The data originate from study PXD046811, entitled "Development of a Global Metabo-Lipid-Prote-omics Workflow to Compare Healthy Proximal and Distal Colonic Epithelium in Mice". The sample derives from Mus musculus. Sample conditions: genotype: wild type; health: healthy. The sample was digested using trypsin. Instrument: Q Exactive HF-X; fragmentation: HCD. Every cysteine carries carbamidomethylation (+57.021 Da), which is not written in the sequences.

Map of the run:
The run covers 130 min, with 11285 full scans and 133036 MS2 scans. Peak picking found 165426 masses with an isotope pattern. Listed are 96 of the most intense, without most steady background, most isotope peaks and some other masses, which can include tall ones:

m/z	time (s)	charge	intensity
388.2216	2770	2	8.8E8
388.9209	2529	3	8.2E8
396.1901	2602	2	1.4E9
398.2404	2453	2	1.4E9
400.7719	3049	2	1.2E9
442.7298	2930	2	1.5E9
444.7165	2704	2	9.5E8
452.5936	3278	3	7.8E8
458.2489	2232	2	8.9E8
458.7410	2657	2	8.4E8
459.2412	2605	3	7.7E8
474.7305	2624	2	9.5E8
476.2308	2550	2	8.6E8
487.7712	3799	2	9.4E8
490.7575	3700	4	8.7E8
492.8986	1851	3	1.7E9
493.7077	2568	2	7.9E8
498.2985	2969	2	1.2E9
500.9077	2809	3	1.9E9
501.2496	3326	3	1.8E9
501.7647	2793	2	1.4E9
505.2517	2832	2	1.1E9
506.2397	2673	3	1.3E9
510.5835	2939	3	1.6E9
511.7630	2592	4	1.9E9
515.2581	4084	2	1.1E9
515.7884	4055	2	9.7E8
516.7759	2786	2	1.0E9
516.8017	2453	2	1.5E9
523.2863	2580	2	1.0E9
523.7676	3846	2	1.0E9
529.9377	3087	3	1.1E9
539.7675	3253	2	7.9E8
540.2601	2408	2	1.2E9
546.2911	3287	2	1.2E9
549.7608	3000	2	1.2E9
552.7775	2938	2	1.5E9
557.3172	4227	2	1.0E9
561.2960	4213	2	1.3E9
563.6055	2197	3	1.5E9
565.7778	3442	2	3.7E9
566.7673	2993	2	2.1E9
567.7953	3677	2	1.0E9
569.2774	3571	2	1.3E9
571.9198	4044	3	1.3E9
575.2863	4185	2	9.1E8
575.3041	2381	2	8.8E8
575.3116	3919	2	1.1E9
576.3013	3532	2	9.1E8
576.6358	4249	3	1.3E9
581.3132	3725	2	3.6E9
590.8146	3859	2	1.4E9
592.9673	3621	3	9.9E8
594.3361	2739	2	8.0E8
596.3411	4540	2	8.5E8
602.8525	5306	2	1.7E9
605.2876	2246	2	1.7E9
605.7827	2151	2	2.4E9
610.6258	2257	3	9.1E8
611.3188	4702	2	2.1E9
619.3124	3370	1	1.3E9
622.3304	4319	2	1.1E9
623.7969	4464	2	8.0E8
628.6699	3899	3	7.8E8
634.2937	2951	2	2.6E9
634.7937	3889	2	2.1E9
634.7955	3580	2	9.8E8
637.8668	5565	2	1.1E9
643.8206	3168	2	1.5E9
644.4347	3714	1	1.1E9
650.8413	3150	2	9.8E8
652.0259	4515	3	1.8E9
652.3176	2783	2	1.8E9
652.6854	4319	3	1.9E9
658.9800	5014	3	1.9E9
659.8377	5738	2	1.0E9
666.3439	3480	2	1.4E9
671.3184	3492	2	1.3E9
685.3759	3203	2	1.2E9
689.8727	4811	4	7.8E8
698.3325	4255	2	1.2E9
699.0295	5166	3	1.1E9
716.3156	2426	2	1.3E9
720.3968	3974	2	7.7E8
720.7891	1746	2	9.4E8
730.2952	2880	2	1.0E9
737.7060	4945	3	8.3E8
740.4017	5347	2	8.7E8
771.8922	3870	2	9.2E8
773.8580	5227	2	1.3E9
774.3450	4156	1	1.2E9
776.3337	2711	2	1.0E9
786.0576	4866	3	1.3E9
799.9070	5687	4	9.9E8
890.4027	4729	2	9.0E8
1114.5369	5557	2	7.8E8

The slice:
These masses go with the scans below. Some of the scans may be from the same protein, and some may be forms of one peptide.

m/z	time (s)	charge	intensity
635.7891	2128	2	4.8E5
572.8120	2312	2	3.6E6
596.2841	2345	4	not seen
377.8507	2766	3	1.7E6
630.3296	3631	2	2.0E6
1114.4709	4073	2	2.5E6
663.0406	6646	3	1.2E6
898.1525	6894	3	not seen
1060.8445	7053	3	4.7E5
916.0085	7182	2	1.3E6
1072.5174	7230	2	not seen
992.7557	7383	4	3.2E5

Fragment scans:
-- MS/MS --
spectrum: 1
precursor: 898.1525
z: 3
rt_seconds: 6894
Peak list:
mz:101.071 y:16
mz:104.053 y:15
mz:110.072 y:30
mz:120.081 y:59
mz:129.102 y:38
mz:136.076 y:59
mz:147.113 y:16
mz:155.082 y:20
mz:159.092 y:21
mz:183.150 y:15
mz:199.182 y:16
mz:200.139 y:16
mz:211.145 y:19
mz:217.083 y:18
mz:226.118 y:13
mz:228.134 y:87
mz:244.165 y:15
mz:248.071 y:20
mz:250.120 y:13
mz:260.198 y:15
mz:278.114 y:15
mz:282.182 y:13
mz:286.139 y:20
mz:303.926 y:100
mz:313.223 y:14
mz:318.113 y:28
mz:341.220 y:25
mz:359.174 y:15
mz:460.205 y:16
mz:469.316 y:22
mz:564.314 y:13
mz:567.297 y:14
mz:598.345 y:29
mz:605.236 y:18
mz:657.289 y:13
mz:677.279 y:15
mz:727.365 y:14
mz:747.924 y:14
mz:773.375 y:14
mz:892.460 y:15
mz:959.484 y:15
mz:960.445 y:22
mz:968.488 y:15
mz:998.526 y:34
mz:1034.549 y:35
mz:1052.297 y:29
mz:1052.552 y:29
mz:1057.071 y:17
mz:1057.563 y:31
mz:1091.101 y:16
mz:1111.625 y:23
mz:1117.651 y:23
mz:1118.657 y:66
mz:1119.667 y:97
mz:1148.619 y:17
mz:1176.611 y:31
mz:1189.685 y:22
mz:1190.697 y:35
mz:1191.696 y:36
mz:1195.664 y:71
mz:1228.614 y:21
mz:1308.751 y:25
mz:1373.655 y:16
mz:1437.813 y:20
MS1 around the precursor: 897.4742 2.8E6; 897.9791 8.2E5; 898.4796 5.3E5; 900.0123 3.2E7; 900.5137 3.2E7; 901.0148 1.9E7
Peak annotations: 147.113 y1 +K; 244.165 y2 +P; 469.316 y4 +PK; 1195.664 y10; 598.345 y10²⁺; 1308.751 y11 +L; 1437.813 y12 +E; 998.526 y18²⁺; 1176.611 y22²⁺; 228.134 b3 +GGL; 341.220 b4 +L; 129.102 y1-H2O; 200.139 a3; 313.223 a4; 892.460 parent-NH3³⁺; 286.139 LGD internal; 727.365 PFTLMH internal; 104.053 Imm-M; 110.072 Imm-H; 120.081 Imm-F
Peptide: GGLLGDLASSDVAVELPFTLMHPKPK
Confidence: 0.90
From: Beta-arrestin-1 (Arrb1, Q8BWG8)

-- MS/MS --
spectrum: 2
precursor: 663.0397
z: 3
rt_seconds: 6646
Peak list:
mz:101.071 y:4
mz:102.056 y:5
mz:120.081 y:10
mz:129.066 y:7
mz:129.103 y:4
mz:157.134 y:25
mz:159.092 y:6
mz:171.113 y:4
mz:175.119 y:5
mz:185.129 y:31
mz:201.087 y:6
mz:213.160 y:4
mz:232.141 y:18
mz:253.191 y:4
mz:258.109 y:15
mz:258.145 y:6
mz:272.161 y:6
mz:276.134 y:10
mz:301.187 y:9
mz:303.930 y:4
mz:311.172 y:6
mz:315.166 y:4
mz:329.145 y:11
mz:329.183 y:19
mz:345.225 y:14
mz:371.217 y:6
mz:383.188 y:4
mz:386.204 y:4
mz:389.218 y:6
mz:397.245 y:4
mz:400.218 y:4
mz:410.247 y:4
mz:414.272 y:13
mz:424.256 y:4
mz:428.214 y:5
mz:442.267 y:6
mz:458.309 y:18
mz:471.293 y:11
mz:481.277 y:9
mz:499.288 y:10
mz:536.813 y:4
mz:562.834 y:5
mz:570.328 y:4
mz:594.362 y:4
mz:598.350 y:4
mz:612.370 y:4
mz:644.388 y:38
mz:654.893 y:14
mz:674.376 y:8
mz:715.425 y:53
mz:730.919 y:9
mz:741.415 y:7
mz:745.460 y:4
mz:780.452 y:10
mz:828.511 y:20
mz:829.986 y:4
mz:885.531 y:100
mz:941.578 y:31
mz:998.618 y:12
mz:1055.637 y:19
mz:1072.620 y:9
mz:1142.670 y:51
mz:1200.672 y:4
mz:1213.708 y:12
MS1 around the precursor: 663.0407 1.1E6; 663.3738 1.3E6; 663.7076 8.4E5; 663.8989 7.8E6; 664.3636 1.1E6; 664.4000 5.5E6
Peak annotations: 175.119 y1 +R; 745.460 y6; 941.578 y8 +PV; 471.293 y8²⁺; 1072.620 y9 +M; 536.813 y9²⁺; 1200.672 y10 +Q; 674.376 y11²⁺ +F; 730.919 y12²⁺ +L; 780.452 y13²⁺ +V; 829.986 y14²⁺ +V; 129.066 b2 +AG; 258.109 b3 +E; 329.145 b4 +A; 428.214 b5 +V; 101.071 a2; 400.218 a5; 102.056 Imm-E; 120.081 Imm-F
Peptide: AGEAVVLFQMPVSELLKR
Confidence: 0.99
From: Beta-mannosidase (Manba, Q8K2I4)
Further peaks fit a co-eluting peptide: IASGLGLAWIIGR (2+, m/z 663.90): 185.129 b2; 232.141 y2; 272.161 b3; 329.183 b4; 345.225 y3; 442.267 b5; 458.309 y4; 499.288 b6; 612.370 b7; 644.388 y5; 715.425 y6; 828.511 y7; 885.531 y8; 998.618 y9; 1055.637 y10; 1142.670 y11; 1213.708 y12

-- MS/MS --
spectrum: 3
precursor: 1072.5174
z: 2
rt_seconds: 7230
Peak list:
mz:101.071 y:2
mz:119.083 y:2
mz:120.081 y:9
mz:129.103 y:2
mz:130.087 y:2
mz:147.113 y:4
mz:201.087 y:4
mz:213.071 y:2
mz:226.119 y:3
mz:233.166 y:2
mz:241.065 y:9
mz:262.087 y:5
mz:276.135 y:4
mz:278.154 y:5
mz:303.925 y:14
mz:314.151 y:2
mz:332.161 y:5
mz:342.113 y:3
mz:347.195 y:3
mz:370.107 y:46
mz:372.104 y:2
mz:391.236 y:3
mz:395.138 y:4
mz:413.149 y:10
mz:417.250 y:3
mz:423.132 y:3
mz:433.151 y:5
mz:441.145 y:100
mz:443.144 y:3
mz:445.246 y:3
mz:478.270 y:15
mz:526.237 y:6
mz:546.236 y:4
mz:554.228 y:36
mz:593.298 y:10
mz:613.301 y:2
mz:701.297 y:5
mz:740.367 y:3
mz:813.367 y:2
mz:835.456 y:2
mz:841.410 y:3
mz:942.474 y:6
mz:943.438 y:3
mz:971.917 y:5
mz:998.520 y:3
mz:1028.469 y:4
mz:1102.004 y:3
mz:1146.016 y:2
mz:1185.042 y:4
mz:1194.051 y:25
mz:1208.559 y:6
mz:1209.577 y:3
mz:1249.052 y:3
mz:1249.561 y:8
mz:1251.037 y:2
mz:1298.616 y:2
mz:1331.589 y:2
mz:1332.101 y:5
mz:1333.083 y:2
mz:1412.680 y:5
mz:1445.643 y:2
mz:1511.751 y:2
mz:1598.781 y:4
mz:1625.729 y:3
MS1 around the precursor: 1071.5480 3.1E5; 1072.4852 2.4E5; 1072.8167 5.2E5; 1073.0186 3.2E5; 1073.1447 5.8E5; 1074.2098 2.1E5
Peak annotations: 147.113 y1 +K; 347.195 y3 +AE; 835.456 y7; 998.520 y8 +Y; 1412.680 y12; 1511.751 y13 +V; 1598.781 y14 +S; 262.087 b2 +TC; 433.151 b4 +GN; 546.236 b5 +I; 129.103 y1-H2O; 130.087 y1-NH3; 120.081 Imm-F
Peptide: TCGNISVDDLAYFLEVAEK
Confidence: 0.90
From: Uncharacterized protein (ESTM25, Q9WVE2)

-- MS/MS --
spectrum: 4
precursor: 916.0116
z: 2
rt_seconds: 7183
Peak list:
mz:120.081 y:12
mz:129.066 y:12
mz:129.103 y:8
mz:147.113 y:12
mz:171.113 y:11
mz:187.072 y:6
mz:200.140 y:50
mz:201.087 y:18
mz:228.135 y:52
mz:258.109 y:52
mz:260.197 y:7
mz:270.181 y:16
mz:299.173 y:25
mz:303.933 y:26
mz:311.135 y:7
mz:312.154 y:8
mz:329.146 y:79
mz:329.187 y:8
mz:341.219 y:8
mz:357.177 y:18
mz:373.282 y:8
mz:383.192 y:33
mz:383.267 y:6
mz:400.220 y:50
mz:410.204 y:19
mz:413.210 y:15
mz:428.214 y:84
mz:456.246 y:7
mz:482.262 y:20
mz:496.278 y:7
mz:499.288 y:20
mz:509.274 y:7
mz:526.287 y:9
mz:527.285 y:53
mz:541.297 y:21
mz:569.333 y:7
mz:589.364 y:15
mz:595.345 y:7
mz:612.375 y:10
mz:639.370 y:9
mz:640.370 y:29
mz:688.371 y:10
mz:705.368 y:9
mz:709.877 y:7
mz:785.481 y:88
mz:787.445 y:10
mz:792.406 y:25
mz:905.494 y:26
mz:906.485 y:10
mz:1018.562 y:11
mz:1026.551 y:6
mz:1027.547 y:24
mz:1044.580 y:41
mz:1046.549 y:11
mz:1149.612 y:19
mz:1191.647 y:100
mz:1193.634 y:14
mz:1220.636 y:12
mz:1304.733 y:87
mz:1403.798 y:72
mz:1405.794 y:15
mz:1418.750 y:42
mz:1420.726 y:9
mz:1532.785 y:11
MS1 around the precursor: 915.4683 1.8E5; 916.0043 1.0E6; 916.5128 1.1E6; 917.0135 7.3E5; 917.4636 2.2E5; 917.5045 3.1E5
Against scan 2, the neutral mass is about 156.09 Da lighter. Recurring here: that scan's b2, b3, b4 and b5. Shifted by that mass: scan 2's y6 to 589.364 (y5 here), y8 to 785.481 (y7 here), y10 to 1044.580 (y9 here).
Peak annotations: 147.113 y1 +K; 260.197 y2 +L; 373.282 y3 +L; 589.364 y5 +SE; 785.481 y7 +PV; 1044.580 y9 +QM; 1191.647 y10 +F; 1304.733 y11 +L; 1403.798 y12 +V; 129.066 b2 +AG; 258.109 b3 +E; 329.146 b4 +A; 428.214 b5 +V; 527.285 b6 +V; 640.370 b7 +L; 787.445 b8 +F; 1046.549 b10 +QM; 129.103 y1-H2O; 1027.547 y9-NH3; 311.135 b4-H2O; 410.204 b5-H2O; 509.274 b6-H2O; 400.220 a5; 499.288 a6; 612.375 a7; 171.113 AV internal; 187.072 GE internal; 201.087 EA internal; 270.181 AVV internal; 357.177 GEAV internal; 383.267 AVVL internal; 526.287 PVSEL internal; 639.370 PVSELL internal; 120.081 Imm-F
Peptide: AGEAVVLFQMPVSELLK
Confidence: 0.90
From: Beta-mannosidase (Manba, Q8K2I4)
Further peaks fit a co-eluting peptide: NIANPTAMLLSATNMLR (2+, m/z 915.98): 228.135 b2; 299.173 b3; 792.406 y7; 905.494 y8; 1149.612 y10; 1418.750 y13

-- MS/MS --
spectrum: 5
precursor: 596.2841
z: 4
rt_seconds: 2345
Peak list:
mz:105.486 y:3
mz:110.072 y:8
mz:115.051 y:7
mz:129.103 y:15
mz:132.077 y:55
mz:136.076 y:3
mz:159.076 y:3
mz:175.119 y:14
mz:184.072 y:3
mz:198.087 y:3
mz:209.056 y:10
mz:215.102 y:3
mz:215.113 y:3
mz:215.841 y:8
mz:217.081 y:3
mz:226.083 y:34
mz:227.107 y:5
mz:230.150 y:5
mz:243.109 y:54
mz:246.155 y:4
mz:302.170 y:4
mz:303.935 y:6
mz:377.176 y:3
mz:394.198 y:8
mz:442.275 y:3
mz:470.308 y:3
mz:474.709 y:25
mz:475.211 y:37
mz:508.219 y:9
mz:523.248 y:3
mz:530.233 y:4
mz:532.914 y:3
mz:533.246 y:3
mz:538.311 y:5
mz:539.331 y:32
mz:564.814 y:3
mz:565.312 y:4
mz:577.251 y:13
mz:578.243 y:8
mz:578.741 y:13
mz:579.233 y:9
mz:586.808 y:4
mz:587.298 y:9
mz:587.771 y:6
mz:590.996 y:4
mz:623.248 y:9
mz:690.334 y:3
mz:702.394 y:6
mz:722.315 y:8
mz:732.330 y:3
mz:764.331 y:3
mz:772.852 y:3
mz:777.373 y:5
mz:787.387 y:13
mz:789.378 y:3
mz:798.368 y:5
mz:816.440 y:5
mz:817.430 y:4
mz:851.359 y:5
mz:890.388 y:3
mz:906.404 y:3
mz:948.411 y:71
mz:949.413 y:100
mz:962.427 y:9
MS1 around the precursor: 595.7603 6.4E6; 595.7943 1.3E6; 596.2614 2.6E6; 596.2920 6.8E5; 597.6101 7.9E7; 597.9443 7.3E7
Peak annotations: 175.119 y1 +R; 577.251 y4 +CNQ; 690.334 y5 +I; 787.387 y6 +P; 394.198 y6²⁺; 890.388 y14²⁺; 302.170 b5²⁺; 798.368 b13²⁺; 110.072 Imm-H
Peptide: HKLSHSDEKPFECPICNQR
Confidence: 0.90
From: Vascular endothelial zinc finger 1 (Vezf1, Q9Z162)
Further peaks fit a co-eluting peptide: ASSENYPPVAR (2+, m/z 595.79): 159.076 b2; 246.155 y2; 442.275 y4; 539.331 y5; 702.394 y6; 816.440 y7

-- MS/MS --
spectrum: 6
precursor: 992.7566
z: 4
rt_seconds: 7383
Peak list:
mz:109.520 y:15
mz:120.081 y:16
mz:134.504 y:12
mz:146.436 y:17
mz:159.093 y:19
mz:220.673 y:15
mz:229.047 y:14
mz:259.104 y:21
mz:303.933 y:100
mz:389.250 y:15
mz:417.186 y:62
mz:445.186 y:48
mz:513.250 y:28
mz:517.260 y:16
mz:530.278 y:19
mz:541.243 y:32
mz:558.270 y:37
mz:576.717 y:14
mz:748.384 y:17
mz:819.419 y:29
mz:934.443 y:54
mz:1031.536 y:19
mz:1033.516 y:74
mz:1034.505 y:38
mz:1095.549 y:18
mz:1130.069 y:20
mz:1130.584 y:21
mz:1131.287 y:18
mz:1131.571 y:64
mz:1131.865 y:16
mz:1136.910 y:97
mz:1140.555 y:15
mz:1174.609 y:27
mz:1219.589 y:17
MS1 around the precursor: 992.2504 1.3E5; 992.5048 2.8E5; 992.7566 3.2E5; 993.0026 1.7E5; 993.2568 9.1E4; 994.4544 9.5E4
Peak annotations: 389.250 y3 +TLR; 748.384 y6 +NMN; 819.419 y7 +A; 934.443 y8 +D; 1033.516 y9 +V; 517.260 y9²⁺; 1219.589 y11 +SV; 1136.910 y30³⁺; 1174.609 y31³⁺ +I; 259.104 b3 +GSN; 445.186 b4 +W; 558.270 b5 +I; 541.243 b5-NH3; 417.186 a4; 120.081 Imm-F; 159.093 Imm-W
Peptide: GSNWIPADSFQDKVTSDRLQLLFQSVVDANMNTLR with an M+2 precursor
Confidence: 0.85
Other contenders: anything else - 0.15
From: Beta-mannosidase (Manba, Q8K2I4)

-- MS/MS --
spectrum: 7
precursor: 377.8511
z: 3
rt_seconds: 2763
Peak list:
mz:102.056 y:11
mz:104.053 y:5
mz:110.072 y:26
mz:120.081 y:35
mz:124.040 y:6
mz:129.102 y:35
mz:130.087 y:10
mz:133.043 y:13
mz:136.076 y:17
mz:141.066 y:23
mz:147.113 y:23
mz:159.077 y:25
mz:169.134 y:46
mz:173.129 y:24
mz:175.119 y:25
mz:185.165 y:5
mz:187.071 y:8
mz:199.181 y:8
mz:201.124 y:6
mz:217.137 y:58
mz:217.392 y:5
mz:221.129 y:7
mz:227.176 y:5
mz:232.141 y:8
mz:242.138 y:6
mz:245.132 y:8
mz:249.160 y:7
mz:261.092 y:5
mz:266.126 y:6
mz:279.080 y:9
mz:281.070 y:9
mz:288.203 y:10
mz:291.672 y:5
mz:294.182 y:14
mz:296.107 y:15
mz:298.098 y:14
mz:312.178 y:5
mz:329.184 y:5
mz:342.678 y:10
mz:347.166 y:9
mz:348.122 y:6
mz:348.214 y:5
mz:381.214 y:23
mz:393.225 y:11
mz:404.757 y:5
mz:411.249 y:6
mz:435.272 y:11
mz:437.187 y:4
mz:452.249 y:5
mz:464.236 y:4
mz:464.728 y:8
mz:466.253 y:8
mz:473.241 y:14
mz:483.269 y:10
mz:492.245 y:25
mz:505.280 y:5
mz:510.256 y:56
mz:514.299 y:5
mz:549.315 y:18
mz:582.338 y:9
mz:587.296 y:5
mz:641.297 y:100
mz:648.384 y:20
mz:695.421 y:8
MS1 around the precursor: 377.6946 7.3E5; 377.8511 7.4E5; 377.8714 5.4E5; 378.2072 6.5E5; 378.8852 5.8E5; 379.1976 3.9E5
Peak annotations: 175.119 y1 +R; 288.203 y2 +I; 435.272 y3 +F; 549.315 y4 +N; 648.384 y5 +V; 393.225 y6²⁺ +H; 473.241 y7²⁺ +C; 187.071 b2 +GE; 464.728 y7-NH3²⁺; 159.077 a2; 102.056 Imm-E; 110.072 Imm-H; 120.081 Imm-F; 133.043 Imm-C(cam)
Peptide: GECHVNFIR
Confidence: 0.99
From: Beta-mannosidase (Manba, Q8K2I4)

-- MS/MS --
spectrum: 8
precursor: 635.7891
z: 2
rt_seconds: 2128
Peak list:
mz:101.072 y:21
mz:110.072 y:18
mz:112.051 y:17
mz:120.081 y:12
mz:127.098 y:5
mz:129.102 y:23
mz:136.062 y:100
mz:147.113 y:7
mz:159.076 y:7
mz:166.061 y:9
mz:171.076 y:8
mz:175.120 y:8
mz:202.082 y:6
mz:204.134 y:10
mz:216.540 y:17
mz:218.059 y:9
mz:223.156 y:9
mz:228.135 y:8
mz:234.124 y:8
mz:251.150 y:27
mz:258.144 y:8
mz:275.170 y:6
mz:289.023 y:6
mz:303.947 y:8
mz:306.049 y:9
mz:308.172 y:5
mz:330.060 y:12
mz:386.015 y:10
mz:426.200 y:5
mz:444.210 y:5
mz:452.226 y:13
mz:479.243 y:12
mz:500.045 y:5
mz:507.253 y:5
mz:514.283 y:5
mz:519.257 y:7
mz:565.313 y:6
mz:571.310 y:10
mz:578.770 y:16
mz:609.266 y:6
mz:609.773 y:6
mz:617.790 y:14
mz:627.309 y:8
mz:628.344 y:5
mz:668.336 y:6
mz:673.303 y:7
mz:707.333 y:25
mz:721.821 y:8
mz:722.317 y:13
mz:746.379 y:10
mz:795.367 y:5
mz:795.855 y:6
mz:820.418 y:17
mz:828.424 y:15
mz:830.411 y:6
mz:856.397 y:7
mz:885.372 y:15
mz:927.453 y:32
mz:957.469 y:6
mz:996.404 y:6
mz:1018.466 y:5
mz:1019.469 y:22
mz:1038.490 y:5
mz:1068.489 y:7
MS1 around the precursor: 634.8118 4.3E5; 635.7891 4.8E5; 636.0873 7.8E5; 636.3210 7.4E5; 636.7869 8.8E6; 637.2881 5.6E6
Peak annotations: 147.113 y1 +K; 722.317 y6; 885.372 y7 +Y; 159.076 b2 +SA; 258.144 b3 +V; 129.102 y1-H2O; 996.404 y8-NH3; 101.072 Imm-Q
Peptide: SAVQYAECQSK
Confidence: 0.90
From: Beta-mannosidase (Manba, Q8K2I4)

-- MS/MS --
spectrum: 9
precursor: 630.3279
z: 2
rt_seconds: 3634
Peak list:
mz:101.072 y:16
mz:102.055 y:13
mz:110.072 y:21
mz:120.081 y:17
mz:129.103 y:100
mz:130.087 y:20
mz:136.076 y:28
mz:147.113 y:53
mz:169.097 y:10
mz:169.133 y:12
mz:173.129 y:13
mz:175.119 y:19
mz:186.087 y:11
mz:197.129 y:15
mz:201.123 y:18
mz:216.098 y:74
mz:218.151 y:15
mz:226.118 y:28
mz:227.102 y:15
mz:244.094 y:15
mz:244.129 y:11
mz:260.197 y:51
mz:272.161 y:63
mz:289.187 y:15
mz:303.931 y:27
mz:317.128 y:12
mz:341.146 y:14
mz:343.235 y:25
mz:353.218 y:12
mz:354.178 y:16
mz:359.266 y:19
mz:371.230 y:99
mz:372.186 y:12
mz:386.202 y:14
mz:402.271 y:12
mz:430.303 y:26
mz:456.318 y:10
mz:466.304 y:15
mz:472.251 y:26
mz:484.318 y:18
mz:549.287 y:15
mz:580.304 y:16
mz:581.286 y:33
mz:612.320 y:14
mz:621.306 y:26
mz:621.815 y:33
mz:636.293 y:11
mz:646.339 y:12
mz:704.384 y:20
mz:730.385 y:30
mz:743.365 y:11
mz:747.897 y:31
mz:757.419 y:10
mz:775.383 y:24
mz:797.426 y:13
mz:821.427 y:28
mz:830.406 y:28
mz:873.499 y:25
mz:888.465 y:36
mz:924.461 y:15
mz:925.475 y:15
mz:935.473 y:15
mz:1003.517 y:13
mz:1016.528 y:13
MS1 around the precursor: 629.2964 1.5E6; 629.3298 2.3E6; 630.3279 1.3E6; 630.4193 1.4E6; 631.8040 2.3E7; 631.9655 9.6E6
Peak annotations: 147.113 y1 +K; 218.151 y2 +A; 289.187 y3 +A; 402.271 y4 +I; 646.339 y6 +ED; 775.383 y7 +E; 888.465 y8 +L; 1016.528 y9 +Q; 244.129 b2 +[+27.9949]-SK; 372.186 b3 +Q; 743.365 b6 +LEE; 129.103 y1-H2O; 130.087 y1-NH3; 201.123 y2-NH3; 272.161 y3-NH3; 226.118 b2-H2O; 227.102 b2-NH3; 354.178 b3-H2O; 621.815 parent-NH3²⁺; 101.072 Imm-Q; 102.055 Imm-E
Peptide: [+27.9949]-SKQLEEDIAAK
Confidence: 0.90
From: Tropomyosin 1, alpha (Tpm1, F8WID5)

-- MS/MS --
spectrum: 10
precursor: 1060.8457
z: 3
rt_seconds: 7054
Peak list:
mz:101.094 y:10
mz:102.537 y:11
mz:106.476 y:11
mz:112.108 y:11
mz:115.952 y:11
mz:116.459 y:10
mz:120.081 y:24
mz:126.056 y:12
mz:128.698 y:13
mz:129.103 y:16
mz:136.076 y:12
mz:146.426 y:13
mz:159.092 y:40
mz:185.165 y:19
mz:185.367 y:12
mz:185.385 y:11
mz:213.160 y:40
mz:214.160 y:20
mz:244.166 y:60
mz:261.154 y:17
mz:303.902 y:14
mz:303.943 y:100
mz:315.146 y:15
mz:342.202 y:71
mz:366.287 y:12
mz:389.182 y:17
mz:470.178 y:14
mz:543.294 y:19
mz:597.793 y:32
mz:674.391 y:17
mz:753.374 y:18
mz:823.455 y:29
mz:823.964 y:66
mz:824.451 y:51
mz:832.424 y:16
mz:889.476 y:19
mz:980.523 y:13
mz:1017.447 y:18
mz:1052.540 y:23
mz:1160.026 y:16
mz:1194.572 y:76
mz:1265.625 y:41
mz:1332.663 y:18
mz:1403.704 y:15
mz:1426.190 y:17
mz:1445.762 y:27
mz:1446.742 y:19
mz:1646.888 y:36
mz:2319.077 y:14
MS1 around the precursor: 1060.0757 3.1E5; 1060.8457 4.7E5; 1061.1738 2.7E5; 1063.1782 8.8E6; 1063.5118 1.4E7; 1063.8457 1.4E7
Peak annotations: 261.154 y3 +GGK; 753.374 y7; 1194.572 y11; 597.793 y11²⁺; 1265.625 y12 +A; 1017.447 b9; 136.076 Imm-Y; 159.092 Imm-W
Peptide: GHTMGALYWQLNDIWQAPSWASLEYGGK with an M+1 precursor
Confidence: 0.55
Other contenders: anything else - 0.45
From: Beta-mannosidase (Manba, Q8K2I4), if the peptide is right

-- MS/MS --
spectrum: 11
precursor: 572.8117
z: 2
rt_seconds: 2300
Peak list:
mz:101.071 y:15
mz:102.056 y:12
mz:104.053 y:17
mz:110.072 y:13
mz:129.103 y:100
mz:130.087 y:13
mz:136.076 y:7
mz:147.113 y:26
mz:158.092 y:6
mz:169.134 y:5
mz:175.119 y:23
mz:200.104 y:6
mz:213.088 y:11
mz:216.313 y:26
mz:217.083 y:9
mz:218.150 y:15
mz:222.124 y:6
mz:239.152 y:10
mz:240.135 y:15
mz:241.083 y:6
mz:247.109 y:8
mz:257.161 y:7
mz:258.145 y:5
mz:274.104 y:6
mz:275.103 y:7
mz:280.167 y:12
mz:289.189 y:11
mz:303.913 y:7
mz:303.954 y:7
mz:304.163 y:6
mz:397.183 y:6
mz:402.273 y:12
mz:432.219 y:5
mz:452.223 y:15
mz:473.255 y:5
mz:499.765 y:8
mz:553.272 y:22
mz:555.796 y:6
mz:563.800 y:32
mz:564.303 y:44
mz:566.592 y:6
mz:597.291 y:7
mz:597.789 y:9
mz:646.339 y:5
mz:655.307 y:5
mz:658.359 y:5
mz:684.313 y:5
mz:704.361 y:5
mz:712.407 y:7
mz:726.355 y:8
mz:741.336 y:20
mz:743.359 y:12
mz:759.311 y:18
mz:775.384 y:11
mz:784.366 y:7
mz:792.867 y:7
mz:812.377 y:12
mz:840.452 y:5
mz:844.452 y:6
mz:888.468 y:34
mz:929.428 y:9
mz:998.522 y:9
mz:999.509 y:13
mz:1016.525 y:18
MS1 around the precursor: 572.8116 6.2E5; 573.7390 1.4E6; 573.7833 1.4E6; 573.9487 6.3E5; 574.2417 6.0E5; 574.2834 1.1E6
Compared with scan 9, this peptide measures about 115.03 Da lighter. The peaks in common include scan 9's y1, y2, y3, y4, y6, y7, y8 and y9. Shifted by that mass: that scan's b3 to 257.161 (b2 here).
Peak annotations: 147.113 y1 +K; 218.150 y2 +A; 289.189 y3 +A; 402.273 y4 +I; 646.339 y6 +ED; 775.384 y7 +E; 888.468 y8 +L; 1016.525 y9 +Q; 257.161 b2 +KQ; 743.359 b6; 998.522 b9 +IAA; 499.765 b9²⁺; 129.103 y1-H2O; 130.087 y1-NH3; 999.509 y9-NH3; 239.152 b2-H2O; 240.135 b2-NH3; 564.303 parent-NH3²⁺; 101.071 Imm-Q; 102.056 Imm-E
Peptide: KQLEEDIAAK
Confidence: 0.99
From: Tropomyosin 1, alpha (Tpm1, F8WID5)

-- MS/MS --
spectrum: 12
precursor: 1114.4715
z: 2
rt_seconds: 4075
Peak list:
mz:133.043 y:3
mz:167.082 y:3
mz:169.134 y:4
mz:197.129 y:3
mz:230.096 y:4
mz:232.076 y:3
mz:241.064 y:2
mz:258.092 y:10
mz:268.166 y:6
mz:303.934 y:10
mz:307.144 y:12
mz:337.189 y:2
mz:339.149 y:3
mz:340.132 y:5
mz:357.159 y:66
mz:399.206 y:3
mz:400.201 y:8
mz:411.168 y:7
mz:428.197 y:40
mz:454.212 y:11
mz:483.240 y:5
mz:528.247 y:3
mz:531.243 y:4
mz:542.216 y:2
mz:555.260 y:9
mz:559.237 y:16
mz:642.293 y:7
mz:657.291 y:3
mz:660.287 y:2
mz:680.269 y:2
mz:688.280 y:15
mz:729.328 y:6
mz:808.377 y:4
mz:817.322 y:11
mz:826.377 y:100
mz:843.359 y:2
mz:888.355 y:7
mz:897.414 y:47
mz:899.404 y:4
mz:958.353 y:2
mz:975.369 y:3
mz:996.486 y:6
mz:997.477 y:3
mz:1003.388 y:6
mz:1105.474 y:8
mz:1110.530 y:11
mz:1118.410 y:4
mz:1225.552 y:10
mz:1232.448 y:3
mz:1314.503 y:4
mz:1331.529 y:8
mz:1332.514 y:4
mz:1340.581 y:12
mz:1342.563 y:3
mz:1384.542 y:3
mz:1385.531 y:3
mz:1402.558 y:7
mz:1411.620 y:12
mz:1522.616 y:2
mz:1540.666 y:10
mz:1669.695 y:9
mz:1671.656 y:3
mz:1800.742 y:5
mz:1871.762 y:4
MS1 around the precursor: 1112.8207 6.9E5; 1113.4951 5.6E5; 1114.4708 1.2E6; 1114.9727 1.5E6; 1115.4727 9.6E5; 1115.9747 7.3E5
Peak annotations: 307.144 y2 +CK; 454.212 y3 +F; 555.260 y4 +T; 642.293 y5 +S; 729.328 y6 +S; 826.377 y7 +P; 897.414 y8 +A; 996.486 y9 +V; 1110.530 y10 +N; 1225.552 y11 +D; 1340.581 y12 +D; 1411.620 y13 +A; 1540.666 y14 +E; 1669.695 y15 +E; 1800.742 y16 +M; 258.092 b2 +CP; 357.159 b3 +V; 428.197 b4 +A; 559.237 b5 +M; 688.280 b6 +E; 817.322 b7 +E; 888.355 b8 +A; 1003.388 b9 +D; 1118.410 b10 +D; 1232.448 b11 +N; 1331.529 b12 +V; 1402.558 b13 +A; 339.149 b3-H2O; 1314.503 b12-NH3; 1384.542 b13-H2O; 1385.531 b13-NH3; 133.043 a1; 230.096 a2; 400.201 a4; 531.243 a5; 660.287 a6; 1105.474 parent-H2O²⁺; 169.134 PV-CO internal; 197.129 PV internal; 268.166 PVA internal; 399.206 PVAM internal; 528.247 PVAME internal; 657.291 PVAMEE internal; 680.269 PSSTFC internal
Peptide: CPVAMEEADDNVAPSSTFCK
Confidence: 0.99
From: Beta-arrestin-1 (Arrb1, Q8BWG8)

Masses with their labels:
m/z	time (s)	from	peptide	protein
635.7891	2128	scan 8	SAVQYAECQSK	Manba
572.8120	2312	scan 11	KQLEEDIAAK	Tpm1
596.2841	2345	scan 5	HKLSHSDEKPFECPICNQR	Vezf1
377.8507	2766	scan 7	GECHVNFIR	Manba
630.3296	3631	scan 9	[+27.9949]-SKQLEEDIAAK	Tpm1
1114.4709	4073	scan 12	CPVAMEEADDNVAPSSTFCK	Arrb1
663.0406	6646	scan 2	AGEAVVLFQMPVSELLKR	Manba
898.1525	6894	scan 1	GGLLGDLASSDVAVELPFTLMHPKPK	Arrb1
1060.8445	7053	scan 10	GHTMGALYWQLNDIWQAPSWASLEYGGK with an M+1 precursor (uncertain)	Manba, if the peptide is right
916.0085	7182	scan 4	AGEAVVLFQMPVSELLK	Manba
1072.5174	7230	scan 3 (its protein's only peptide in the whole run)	TCGNISVDDLAYFLEVAEK	ESTM25 (rests on one peptide)
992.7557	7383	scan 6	GSNWIPADSFQDKVTSDRLQLLFQSVVDANMNTLR with an M+2 precursor	Manba

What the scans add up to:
- Scans 1 and 12: 2 peptides of Beta-arrestin-1 (Arrb1, Q8BWG8). These scans cover residues 251-270 and 332-357 of its 418 residues.
- Scans 2, 4, 6, 7 and 8: 5 peptides of Beta-mannosidase (Manba, Q8K2I4). These scans cover residues 146-156, 174-182, 354-388 and 743-760 of its 879 residues. Scan 10 may belong here too.
- Scans 9 and 11: 2 peptides of Tropomyosin 1, alpha (Tpm1, F8WID5). These scans cover residues 36-46 of its 326 residues.